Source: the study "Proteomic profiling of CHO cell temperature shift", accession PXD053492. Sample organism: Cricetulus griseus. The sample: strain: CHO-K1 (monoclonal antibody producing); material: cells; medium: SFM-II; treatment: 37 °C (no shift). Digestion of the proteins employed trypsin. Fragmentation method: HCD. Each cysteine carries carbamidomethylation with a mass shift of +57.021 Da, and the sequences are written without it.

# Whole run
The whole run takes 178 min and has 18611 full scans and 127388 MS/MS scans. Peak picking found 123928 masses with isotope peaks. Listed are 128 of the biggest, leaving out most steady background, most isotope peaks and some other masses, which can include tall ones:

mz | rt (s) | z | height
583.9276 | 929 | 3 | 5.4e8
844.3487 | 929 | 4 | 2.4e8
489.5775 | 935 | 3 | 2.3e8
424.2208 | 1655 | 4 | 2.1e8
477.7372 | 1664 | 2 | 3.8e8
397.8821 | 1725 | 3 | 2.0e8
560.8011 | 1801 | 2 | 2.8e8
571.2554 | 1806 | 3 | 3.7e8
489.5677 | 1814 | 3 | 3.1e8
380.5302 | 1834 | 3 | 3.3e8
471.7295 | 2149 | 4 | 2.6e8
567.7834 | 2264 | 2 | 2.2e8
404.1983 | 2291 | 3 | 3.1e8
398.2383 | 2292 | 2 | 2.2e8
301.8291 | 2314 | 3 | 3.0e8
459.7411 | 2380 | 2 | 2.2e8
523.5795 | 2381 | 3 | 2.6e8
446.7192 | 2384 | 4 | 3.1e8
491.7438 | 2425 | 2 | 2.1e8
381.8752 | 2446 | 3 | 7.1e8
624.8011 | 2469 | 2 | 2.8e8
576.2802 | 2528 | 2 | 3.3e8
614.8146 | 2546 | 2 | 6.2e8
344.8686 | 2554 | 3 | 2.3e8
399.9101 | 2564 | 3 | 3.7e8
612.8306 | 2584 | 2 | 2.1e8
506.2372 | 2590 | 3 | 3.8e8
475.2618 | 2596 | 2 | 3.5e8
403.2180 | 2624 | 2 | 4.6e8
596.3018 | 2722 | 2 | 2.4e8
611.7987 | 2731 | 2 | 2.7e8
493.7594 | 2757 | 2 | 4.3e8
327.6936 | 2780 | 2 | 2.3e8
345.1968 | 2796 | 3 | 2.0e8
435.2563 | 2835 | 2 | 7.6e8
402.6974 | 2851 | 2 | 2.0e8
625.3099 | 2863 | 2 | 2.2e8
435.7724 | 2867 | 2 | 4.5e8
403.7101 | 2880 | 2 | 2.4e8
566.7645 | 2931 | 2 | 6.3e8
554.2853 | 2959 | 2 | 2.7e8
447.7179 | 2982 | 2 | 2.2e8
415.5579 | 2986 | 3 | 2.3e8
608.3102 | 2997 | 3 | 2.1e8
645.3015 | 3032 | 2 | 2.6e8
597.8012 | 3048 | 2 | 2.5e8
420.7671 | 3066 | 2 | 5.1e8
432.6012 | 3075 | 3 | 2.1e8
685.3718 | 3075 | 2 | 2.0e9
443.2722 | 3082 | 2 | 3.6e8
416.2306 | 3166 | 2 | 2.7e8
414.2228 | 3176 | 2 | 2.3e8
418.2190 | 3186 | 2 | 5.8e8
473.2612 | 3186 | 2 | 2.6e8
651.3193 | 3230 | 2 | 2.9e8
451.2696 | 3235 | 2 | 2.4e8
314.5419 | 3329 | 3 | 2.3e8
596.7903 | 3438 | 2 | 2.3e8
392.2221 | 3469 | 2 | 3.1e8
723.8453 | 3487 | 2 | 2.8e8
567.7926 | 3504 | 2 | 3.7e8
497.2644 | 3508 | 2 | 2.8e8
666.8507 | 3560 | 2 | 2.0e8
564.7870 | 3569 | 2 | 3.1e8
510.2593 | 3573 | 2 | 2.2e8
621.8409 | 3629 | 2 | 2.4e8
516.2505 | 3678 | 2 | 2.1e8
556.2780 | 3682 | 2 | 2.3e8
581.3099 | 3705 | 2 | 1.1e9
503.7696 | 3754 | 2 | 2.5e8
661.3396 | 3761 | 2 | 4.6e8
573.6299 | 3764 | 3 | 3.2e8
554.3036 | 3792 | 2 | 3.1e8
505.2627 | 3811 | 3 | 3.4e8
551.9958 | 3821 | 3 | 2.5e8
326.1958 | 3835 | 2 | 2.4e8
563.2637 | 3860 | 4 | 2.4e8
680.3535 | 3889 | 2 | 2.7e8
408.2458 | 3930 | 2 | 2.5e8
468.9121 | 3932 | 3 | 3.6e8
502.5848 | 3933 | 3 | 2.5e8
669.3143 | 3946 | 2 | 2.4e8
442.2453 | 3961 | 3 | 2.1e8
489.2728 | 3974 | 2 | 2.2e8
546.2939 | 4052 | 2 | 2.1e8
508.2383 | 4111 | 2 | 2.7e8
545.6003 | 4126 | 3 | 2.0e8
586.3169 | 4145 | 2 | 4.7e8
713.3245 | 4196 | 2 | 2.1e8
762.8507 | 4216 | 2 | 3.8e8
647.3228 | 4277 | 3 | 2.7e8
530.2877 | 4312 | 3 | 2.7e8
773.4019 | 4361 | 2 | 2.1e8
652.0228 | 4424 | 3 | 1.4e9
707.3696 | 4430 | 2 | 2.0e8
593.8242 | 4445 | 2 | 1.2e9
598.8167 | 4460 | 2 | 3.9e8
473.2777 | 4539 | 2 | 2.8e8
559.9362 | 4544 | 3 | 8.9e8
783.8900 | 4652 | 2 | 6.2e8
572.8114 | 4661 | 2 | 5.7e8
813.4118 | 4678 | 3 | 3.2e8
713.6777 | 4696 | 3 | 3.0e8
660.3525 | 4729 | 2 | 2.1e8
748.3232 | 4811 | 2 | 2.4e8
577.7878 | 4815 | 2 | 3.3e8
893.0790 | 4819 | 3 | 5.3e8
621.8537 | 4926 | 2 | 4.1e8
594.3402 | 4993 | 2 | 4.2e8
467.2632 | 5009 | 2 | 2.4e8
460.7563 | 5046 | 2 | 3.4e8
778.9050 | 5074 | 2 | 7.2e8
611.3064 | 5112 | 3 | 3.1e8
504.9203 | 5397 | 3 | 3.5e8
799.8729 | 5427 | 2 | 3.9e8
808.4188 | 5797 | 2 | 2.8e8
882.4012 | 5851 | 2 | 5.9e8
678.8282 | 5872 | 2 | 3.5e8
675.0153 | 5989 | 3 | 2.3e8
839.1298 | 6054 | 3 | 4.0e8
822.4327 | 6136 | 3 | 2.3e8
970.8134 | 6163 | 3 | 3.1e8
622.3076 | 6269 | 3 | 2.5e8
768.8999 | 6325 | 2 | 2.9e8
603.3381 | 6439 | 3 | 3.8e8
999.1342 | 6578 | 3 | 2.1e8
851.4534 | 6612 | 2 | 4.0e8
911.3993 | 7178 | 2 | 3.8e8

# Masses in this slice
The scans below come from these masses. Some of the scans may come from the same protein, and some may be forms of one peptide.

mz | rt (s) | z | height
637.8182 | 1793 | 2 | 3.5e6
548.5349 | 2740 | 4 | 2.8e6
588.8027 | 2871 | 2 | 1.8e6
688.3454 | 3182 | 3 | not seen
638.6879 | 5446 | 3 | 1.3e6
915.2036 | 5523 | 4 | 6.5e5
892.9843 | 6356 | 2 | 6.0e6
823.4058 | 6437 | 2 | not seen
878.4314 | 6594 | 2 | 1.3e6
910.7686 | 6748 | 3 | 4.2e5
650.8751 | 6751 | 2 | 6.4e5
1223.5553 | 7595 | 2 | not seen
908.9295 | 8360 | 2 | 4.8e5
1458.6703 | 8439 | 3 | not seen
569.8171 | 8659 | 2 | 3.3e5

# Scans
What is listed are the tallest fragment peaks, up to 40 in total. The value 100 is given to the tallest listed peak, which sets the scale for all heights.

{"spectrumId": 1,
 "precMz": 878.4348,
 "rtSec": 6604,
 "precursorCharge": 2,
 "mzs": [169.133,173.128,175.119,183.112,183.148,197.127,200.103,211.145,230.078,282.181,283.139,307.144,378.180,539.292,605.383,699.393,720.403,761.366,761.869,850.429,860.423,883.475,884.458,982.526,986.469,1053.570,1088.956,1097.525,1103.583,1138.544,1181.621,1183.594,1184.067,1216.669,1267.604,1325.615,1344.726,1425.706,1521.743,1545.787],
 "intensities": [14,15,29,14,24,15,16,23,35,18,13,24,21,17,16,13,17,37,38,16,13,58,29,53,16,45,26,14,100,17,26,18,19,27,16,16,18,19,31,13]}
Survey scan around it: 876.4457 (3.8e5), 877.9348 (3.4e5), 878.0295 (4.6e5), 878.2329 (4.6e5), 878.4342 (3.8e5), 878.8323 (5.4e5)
Best candidate: LSEDEQAVYDVFLAR with an M+1 precursor
Confidence: confident, 99%
From: Transcription termination factor 2 (Ttf2, A0A8C2LKP0)
Assignments: 173.128 a2 | 175.119 y1 | 183.112 b2-H2O | 605.383 y5 | 720.403 y6 | 883.475 y7 | 982.526 y8 | 1053.570 y9 | 1181.621 y10 | 1425.706 y12

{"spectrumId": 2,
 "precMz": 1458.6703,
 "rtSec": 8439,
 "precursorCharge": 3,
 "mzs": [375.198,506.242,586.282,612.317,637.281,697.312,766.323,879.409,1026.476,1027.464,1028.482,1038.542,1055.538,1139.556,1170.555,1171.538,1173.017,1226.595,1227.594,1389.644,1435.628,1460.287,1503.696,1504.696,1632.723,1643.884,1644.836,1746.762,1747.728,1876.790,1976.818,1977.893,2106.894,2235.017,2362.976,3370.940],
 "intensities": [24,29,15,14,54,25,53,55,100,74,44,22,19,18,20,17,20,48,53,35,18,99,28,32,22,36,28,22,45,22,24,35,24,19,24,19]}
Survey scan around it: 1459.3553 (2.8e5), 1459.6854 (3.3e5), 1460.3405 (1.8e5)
Best candidate: QLETNQLDIDATLEELSVQQETEDQNYSIFLEMMEAR
Confidence: probable, 90%
From: Rab-like protein 6 (Rabl6, A0A9J7JMD0)
Assignments: 375.198 y3 | 506.242 y4 | 586.282 b5 | 637.281 y5 | 697.312 b6-NH3 | 766.323 y6 | 879.409 y7 | 1026.476 y8 | 1055.538 b9 | 1139.556 y9 | 1170.555 b10 | 1173.017 y19-NH3 2+ | 1226.595 y10 | 1227.594 y10 isotope | 1389.644 y11 | 1503.696 y12 | 1504.696 y12 isotope | 1746.762 y14

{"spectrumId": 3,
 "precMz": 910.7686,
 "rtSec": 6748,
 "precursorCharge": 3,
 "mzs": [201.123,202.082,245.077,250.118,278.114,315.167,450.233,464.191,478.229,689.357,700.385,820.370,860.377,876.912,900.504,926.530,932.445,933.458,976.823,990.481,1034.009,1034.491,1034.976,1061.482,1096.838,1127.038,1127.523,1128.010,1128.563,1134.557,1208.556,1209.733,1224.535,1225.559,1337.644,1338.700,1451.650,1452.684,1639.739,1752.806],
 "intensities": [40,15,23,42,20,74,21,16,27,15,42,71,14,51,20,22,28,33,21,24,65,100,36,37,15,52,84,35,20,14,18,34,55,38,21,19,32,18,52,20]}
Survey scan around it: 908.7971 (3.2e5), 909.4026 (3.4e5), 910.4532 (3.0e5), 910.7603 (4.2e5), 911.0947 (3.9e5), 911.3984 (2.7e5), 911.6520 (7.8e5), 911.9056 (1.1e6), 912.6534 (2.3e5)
Best candidate: SLNYWSNLLGMNIYEQDEEKQR
Confidence: probable, 90%
From: Glyoxalase domain-containing protein 4 (Glod4, G3HTG9)
Assignments: 201.123 b2 | 202.082 internal SN | 245.077 internal DE | 250.118 internal NY-CO | 278.114 internal NY | 315.167 b3 | 450.233 a4 | 464.191 internal NYW | 478.229 b4 | 689.357 y5 | 820.370 y13 2+ | 876.912 y14 2+ | 932.445 y7 | 933.458 y15 2+ | 990.481 y16 2+ | 1034.009 y17 2+ | 1061.482 y8 | 1127.038 y18 2+ | 1208.556 y19 2+ | 1224.535 y9 | 1337.644 y10 | 1451.650 y11 | 1639.739 y13 | 1752.806 y14

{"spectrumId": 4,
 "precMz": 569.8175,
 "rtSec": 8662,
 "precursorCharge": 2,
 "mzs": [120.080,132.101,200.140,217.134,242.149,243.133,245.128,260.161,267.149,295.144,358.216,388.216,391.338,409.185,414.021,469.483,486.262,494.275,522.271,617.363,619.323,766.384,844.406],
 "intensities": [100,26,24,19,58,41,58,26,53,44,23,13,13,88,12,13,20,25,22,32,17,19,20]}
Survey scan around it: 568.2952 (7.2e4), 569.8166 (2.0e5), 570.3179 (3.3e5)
Best candidate: FFNIPFLQL
Confidence: confident, 99%
From: Rab-like protein 6 (Rabl6, A0A9J7JMD0)
Assignments: 120.080 immonium F | 132.101 y1 | 217.134 internal PF-CO | 242.149 y2-H2O | 243.133 y2-NH3 | 245.128 internal PF | 260.161 y2 | 267.149 a2 | 295.144 b2 | 409.185 b3 | 494.275 a4 | 522.271 b4 | 617.363 y5 | 619.323 b5 | 766.384 b6

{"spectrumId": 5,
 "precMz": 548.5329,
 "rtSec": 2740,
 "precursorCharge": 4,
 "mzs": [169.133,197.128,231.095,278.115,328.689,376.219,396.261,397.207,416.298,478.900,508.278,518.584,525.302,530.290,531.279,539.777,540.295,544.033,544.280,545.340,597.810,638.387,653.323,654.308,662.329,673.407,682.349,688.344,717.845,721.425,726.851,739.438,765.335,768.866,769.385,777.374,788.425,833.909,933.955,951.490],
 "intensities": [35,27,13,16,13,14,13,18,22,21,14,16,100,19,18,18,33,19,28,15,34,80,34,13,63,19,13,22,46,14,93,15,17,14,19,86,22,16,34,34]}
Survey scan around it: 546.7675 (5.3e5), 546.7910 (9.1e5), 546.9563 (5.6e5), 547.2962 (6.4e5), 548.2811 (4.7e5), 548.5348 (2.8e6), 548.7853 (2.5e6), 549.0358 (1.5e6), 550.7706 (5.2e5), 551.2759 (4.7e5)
Best candidate: KPVAELTEEDKYDQELRK
Confidence: confident, 99%
From: Small ribosomal subunit protein uS7m (Mrps7, A0A8C2MSR5)
Assignments: 169.133 internal PV-CO | 197.128 internal PV | 231.095 internal TE | 328.689 y5-NH3 2+ | 396.261 b4 | 397.207 internal PVAE | 416.298 y3 | 508.278 b5-NH3 | 518.584 y12 3+ | 525.302 b5 | 540.295 y8 2+ | 544.033 precursor-H2O 4+ | 544.280 precursor-NH3 4+ | 545.340 y4 | 597.810 y9 2+ | 638.387 b6 | 653.323 y10-H2O 2+ | 662.329 y10 2+ | 682.349 b17 3+ | 688.344 y17 3+ | 717.845 y11-H2O 2+ | 721.425 b7-H2O | 726.851 y11 2+ | 739.438 b7 | 768.866 y12-NH3 2+ | 777.374 y12 2+ | 788.425 y6 | 833.909 y13 2+ | 933.955 y15 2+ | 951.490 y7

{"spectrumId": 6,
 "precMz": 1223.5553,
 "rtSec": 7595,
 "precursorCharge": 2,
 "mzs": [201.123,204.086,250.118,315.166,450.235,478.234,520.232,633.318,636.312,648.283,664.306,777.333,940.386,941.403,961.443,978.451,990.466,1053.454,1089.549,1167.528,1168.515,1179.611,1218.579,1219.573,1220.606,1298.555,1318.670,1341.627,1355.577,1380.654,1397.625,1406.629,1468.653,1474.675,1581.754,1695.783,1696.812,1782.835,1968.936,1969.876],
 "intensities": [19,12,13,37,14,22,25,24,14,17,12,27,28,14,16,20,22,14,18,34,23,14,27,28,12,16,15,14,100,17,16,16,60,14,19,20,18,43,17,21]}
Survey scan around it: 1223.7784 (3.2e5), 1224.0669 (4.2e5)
Against scan 3, the neutral mass is about 284.19 Da lighter. The peaks in common include scan 3's b2, b3 and b4. Moved by the same mass: that scan's y10 to 1053.454 (y8 here), y13 to 1355.577 (y11 here).
Best candidate: SLNYWSNLLGMNIYEQDEEK
Confidence: confident, 99%
From: Glyoxalase domain-containing protein 4 (Glod4, G3HTG9)
Assignments: 201.123 b2 | 315.166 b3 | 450.235 a4 | 478.234 b4 | 520.232 y4 | 636.312 a5 | 648.283 y5 | 664.306 b5 | 777.333 y6 | 940.386 y7 | 961.443 b8-NH3 | 978.451 b8 | 1053.454 y8 | 1167.528 y9 | 1298.555 y10 | 1355.577 y11 | 1468.653 y12 | 1581.754 y13 | 1695.783 y14 | 1782.835 y15 | 1968.936 y16

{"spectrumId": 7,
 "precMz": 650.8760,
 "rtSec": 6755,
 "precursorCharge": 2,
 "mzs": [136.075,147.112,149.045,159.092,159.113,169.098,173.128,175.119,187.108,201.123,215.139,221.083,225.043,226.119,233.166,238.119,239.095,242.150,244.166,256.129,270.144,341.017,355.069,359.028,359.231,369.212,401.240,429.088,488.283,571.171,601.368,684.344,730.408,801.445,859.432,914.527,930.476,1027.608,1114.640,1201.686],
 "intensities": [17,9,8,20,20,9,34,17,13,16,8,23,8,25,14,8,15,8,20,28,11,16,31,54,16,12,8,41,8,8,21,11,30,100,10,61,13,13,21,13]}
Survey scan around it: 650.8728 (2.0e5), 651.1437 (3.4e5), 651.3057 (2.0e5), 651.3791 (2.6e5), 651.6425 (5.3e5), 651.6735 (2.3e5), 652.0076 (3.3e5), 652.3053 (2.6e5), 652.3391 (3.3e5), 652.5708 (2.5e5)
Best candidate: VSSLLAELEAIR
Confidence: confident, 99%
From: Transcription termination factor 2 (Ttf2, A0A8C2LKP0)
Assignments: 159.113 a2 | 169.098 b2-H2O | 173.128 internal SL-CO | 175.119 y1 | 187.108 b2 | 201.123 internal SL | 256.129 b3-H2O | 369.212 b4-H2O | 401.240 internal SSLL | 488.283 y4 | 601.368 y5 | 730.408 y6 | 801.445 y7 | 914.527 y8 | 1027.608 y9 | 1114.640 y10 | 1201.686 y11

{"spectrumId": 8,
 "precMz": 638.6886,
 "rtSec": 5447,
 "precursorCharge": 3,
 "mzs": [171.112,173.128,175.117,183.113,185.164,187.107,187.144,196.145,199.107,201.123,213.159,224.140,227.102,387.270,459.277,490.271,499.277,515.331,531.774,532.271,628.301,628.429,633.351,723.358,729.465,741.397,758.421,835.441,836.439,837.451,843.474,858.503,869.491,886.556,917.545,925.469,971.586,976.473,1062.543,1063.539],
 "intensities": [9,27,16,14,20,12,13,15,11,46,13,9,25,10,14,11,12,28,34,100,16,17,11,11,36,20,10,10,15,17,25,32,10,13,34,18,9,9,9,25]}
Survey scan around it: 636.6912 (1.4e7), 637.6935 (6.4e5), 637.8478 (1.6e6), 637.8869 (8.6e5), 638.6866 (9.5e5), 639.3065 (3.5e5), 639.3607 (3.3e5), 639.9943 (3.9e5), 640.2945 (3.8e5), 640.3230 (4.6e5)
Best candidate: EVGISKEEALETLQIVR
Confidence: confident, 99%
From: DNA repair protein RAD51 homolog 3 (RAD51C, Q8R2J9)
Assignments: 175.117 y1 | 201.123 a2 | 387.270 y3 | 515.331 y4 | 729.465 y6 | 758.421 y13 2+ | 843.474 y15 2+ | 858.503 y7 | 925.469 b9-H2O | 971.586 y8

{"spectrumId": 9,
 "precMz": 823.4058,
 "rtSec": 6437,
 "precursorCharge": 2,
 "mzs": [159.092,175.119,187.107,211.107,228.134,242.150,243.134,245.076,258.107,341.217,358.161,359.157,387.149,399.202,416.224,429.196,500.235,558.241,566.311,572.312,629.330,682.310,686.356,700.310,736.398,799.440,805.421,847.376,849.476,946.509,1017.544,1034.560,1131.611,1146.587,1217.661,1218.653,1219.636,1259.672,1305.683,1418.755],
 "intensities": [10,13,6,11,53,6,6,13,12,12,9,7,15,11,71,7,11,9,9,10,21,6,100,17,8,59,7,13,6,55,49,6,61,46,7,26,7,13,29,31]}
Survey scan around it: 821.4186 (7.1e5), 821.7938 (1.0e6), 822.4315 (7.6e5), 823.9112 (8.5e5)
Best candidate: AADELEAFLGGGVPGSR
Confidence: confident, 99%
From: Rab-like protein 6 (Rabl6, A0A9J7JMD0)
Assignments: 175.119 y1 | 243.134 internal EL | 245.076 internal DE | 258.107 b3 | 358.161 internal DEL | 359.157 a4 | 387.149 b4 | 399.202 y4-NH3 | 416.224 y4 | 429.196 internal ADEL | 500.235 b5 | 572.312 y6 | 629.330 y7 | 686.356 y8 | 700.310 b7 | 799.440 y9 | 847.376 b8 | 946.509 y10 | 1017.544 y11 | 1146.587 y12 | 1259.672 y13
Likely co-fragmented peptide: VQLSSPGQLFTALER (2+, m/z 823.45): 228.134 b2 | 341.217 b3 | 736.398 y6 | 849.476 y7 | 1034.560 y9 | 1131.611 y10 | 1305.683 y12 | 1418.755 y13

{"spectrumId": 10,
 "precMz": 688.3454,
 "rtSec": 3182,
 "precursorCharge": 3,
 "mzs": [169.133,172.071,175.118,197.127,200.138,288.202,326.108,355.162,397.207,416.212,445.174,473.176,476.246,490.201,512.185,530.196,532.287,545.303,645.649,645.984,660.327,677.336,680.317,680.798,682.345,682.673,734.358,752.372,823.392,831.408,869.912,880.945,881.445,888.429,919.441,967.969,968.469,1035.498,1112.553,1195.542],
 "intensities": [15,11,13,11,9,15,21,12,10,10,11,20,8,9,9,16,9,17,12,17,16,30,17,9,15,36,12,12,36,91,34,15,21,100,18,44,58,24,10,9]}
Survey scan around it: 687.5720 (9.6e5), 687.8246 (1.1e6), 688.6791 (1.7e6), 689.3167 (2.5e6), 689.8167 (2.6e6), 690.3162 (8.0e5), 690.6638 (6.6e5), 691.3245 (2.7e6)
Compared with scan 5, the neutral mass is about 128.09 Da lighter. Shifted by that mass, divided by the ion's charge: that scan's y3 to 288.202 (y2 here), y6 to 660.327 (y5 here), y7 to 823.392 (y6 here), y8 2+ to 476.246 (y7 2+ here), y15 2+ to 869.912 (y14 2+ here).
Best candidate: KPVAELTEEDKYDQELR
Confidence: confident, 99%
From: Small ribosomal subunit protein uS7m (Mrps7, A0A8C2MSR5)
Assignments: 169.133 internal PV-CO | 175.118 y1 | 197.127 internal PV | 288.202 y2 | 397.207 internal PVAE | 476.246 y7 2+ | 545.303 y4 | 645.649 y16 3+ | 645.984 y16 3+ isotope | 660.327 y5 | 682.345 precursor-H2O 3+ | 682.673 precursor-NH3 3+ | 823.392 y6 | 869.912 y14 2+ | 888.429 b15 2+ | 919.441 y15 2+ | 967.969 y16 2+ | 968.469 y16 2+ isotope | 1112.553 b10 | 1195.542 y9
Likely co-fragmented peptide: GGGGNFGPGPGSNFR (2+, m/z 689.32): 172.071 b3 | 490.201 b6 | 677.336 y6 | 734.358 y7 | 831.408 y8 | 1035.498 y10

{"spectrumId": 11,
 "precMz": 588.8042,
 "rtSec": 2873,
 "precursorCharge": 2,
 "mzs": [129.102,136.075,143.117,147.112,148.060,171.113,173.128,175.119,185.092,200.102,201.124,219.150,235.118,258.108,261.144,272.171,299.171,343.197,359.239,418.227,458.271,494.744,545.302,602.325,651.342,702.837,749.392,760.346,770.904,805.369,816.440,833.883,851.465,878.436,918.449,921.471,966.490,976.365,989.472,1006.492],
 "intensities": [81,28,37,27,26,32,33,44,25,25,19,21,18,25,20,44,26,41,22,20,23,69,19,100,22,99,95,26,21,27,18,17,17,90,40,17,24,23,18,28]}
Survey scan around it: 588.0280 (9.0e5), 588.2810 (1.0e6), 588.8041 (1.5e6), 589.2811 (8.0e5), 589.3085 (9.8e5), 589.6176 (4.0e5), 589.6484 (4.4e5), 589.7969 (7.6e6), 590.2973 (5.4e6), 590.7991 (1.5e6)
Best candidate: VAQEFGSSVPR
Confidence: confident, 99%
From: Transcription termination factor 2 (Ttf2, A0A8C2LKP0)
Assignments: 143.117 a2 | 171.113 b2 | 175.119 y1 | 200.102 internal AQ | 258.108 internal QE | 272.171 y2 | 299.171 b3 | 458.271 y4 | 494.744 y9-H2O 2+ | 545.302 y5 | 602.325 y6 | 749.392 y7 | 878.436 y8 | 989.472 y9-NH3 | 1006.492 y9

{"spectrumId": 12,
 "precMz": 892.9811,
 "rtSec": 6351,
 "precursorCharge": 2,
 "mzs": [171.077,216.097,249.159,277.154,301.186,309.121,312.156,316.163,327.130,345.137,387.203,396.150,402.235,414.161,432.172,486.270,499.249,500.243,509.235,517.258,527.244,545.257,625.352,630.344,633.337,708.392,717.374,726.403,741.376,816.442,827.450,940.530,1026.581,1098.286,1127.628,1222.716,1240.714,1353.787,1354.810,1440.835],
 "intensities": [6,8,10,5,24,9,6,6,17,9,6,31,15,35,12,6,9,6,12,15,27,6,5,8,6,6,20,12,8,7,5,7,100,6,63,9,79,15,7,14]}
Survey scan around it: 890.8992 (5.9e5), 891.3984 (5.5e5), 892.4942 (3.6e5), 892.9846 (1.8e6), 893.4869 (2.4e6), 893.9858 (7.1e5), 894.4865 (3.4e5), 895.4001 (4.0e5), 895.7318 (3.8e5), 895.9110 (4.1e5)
Best candidate: ESQSILTPLVSLDTPGK
Confidence: confident, 99%
From: Glyoxalase domain-containing protein 4 (Glod4, G3HTG9)
Assignments: 216.097 internal SQ | 301.186 y3 | 327.130 b3-H2O | 345.137 b3 | 402.235 y4 | 414.161 b4-H2O | 432.172 b4 | 499.249 y5-H2O | 517.258 y5 | 527.244 b5-H2O | 545.257 b5 | 625.352 internal PLVSLD | 630.344 y6 | 717.374 y7 | 741.376 b7-H2O | 816.442 y8 | 1026.581 y10 | 1127.628 y11 | 1222.716 y12-H2O | 1240.714 y12 | 1353.787 y13 | 1440.835 y14

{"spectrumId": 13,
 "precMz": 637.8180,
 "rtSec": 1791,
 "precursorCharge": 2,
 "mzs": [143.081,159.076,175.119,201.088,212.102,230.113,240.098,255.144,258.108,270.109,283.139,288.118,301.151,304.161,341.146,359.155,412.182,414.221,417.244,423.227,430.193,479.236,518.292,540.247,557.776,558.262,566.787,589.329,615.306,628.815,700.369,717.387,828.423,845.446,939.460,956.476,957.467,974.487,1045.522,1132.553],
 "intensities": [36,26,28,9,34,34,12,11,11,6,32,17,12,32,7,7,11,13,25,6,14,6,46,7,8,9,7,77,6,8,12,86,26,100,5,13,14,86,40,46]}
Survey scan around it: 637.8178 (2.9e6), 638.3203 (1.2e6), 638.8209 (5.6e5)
Best candidate: AASAEQQATIER
Confidence: confident, 99%
From: Small ribosomal subunit protein uS7m (Mrps7, A0A8C2MSR5)
Assignments: 143.081 b2 | 159.076 internal AS | 175.119 y1 | 201.088 internal AE | 212.102 b3-H2O | 230.113 b3 | 240.098 internal EQ-H2O | 258.108 internal EQ | 270.109 internal SAE-H2O | 283.139 b4-H2O | 288.118 internal SAE | 301.151 b4 | 304.161 y2 | 359.155 internal ASAE | 412.182 b5-H2O | 414.221 y7-H2O 2+ | 417.244 y3 | 423.227 y7 2+ | 430.193 b5 | 479.236 y8-NH3 2+ | 518.292 y4 | 557.776 y10-H2O 2+ | 566.787 y10 2+ | 589.329 y5 | 628.815 precursor-H2O 2+ | 717.387 y6 | 828.423 y7-NH3 | 845.446 y7 | 956.476 y8-H2O | 957.467 y8-NH3 | 974.487 y8 | 1045.522 y9 | 1132.553 y10

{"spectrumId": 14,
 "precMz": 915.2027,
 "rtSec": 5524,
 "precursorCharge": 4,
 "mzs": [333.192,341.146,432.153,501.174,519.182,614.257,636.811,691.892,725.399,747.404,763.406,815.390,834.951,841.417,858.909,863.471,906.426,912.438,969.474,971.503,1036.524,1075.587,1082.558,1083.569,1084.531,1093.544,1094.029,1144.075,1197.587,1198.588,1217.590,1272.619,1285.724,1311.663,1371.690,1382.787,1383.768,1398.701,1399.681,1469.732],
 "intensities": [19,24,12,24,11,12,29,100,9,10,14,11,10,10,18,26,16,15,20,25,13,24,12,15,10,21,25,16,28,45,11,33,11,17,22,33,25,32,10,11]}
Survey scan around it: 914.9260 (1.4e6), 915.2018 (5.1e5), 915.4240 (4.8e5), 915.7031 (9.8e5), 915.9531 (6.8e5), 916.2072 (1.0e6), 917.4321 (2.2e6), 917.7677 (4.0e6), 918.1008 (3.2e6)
Best candidate: VGGFPVREDLSDVTDEDTGSAQPPLPSKPSVSAFR
Confidence: probable, 90%
From: Rab-like protein 6 (Rabl6, A0A9J7JMD0)
Assignments: 636.811 b12 2+ | 691.892 y13 2+ | 747.404 y14-NH3 2+ | 763.406 y7 | 834.951 y16 2+ | 858.909 b16 2+ | 863.471 y17 2+ | 971.503 y19 2+ | 1075.587 y10 | 1084.531 y21-H2O 2+ | 1093.544 y21 2+ | 1144.075 y22 2+ | 1272.619 b12 | 1285.724 y12 | 1371.690 b13 | 1382.787 y13 | 1399.681 y27-H2O 2+

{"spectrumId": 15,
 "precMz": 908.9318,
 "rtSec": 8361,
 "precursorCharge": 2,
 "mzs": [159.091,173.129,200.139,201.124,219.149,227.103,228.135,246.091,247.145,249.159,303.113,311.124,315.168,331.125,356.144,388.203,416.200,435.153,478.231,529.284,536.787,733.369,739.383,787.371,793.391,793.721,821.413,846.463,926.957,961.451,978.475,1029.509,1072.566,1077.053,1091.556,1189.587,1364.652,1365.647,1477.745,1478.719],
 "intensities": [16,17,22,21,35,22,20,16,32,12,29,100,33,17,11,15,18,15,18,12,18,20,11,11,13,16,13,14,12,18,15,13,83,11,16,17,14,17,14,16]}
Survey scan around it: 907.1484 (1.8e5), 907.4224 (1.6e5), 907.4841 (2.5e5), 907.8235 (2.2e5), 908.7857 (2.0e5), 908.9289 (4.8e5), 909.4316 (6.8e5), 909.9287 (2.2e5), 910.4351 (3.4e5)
Compared with scan 6, the neutral mass is about 629.25 Da lighter. Recurring here: that scan's b2, b3 and b4.
Best candidate: SLNYWSNLLGMNIYE
Confidence: probable, 90%
From: Glyoxalase domain-containing protein 4 (Glod4, G3HTG9)
Assignments: 159.091 immonium W | 173.129 a2 | 201.124 b2 | 303.113 internal GMN | 311.124 y2 | 315.168 b3 | 416.200 internal LGMN | 478.231 b4 | 961.451 b8-NH3 | 978.475 b8 | 1091.556 b9

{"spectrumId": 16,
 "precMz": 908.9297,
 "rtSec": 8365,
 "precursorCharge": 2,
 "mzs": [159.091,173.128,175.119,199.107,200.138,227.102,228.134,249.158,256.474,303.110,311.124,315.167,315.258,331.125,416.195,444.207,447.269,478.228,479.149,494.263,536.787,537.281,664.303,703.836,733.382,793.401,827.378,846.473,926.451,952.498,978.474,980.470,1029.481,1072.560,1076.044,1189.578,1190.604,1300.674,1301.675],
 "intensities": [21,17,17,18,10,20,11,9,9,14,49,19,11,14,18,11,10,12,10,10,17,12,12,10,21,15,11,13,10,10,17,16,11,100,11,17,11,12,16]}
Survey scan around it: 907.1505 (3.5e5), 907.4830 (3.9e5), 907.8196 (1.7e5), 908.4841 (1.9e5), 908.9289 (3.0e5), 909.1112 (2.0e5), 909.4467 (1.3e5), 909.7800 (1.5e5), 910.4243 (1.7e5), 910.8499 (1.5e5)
Same precursor as scan 15 and at about the same time. Recurring here: scan 15's b3, b4, b8 and y2.
Best candidate: SLNYWSNLLGMNIYE
Confidence: probable, 90%
From: Glyoxalase domain-containing protein 4 (Glod4, G3HTG9)
Assignments: 159.091 immonium W | 173.128 a2 | 303.110 internal GMN | 311.124 y2 | 315.167 b3 | 416.195 internal LGMN | 478.228 b4 | 664.303 b5 | 952.498 y8 | 978.474 b8

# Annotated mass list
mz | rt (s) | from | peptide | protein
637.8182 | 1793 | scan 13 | AASAEQQATIER | Mrps7
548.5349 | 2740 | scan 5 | KPVAELTEEDKYDQELRK | Mrps7
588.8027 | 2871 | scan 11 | VAQEFGSSVPR | Ttf2
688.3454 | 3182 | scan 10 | KPVAELTEEDKYDQELR | Mrps7
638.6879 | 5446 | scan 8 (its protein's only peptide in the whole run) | EVGISKEEALETLQIVR | RAD51C (rests on one peptide)
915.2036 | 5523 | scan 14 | VGGFPVREDLSDVTDEDTGSAQPPLPSKPSVSAFR | Rabl6
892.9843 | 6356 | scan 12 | ESQSILTPLVSLDTPGK | Glod4
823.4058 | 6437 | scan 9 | AADELEAFLGGGVPGSR | Rabl6
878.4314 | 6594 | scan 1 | LSEDEQAVYDVFLAR with an M+1 precursor | Ttf2
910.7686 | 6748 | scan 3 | SLNYWSNLLGMNIYEQDEEKQR | Glod4
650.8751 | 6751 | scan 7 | VSSLLAELEAIR | Ttf2
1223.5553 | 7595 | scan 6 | SLNYWSNLLGMNIYEQDEEK | Glod4
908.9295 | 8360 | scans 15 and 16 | SLNYWSNLLGMNIYE | Glod4
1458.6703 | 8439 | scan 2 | QLETNQLDIDATLEELSVQQETEDQNYSIFLEMMEAR | Rabl6
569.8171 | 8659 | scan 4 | FFNIPFLQL | Rabl6

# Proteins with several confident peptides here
- Scans 1, 7 and 11: 3 peptides of Transcription termination factor 2 (Ttf2, A0A8C2LKP0). These scans cover residues 800-814, 844-854 and 946-957 of its 1115 residues.
- Scans 2, 4, 9 and 14: 4 peptides of Rab-like protein 6 (Rabl6, A0A9J7JMD0). These scans cover residues 226-234, 242-278, 592-626 and 708-724 of its 734 residues.
- Scans 3, 6, 12, 15 and 16: 4 peptides of Glyoxalase domain-containing protein 4 (Glod4, G3HTG9). These scans cover residues 151-172 and 221-237 of its 298 residues.
- Scans 5, 10 and 13: 3 peptides of Small ribosomal subunit protein uS7m (Mrps7, A0A8C2MSR5). These scans cover residues 53-70 and 128-139 of its 242 residues.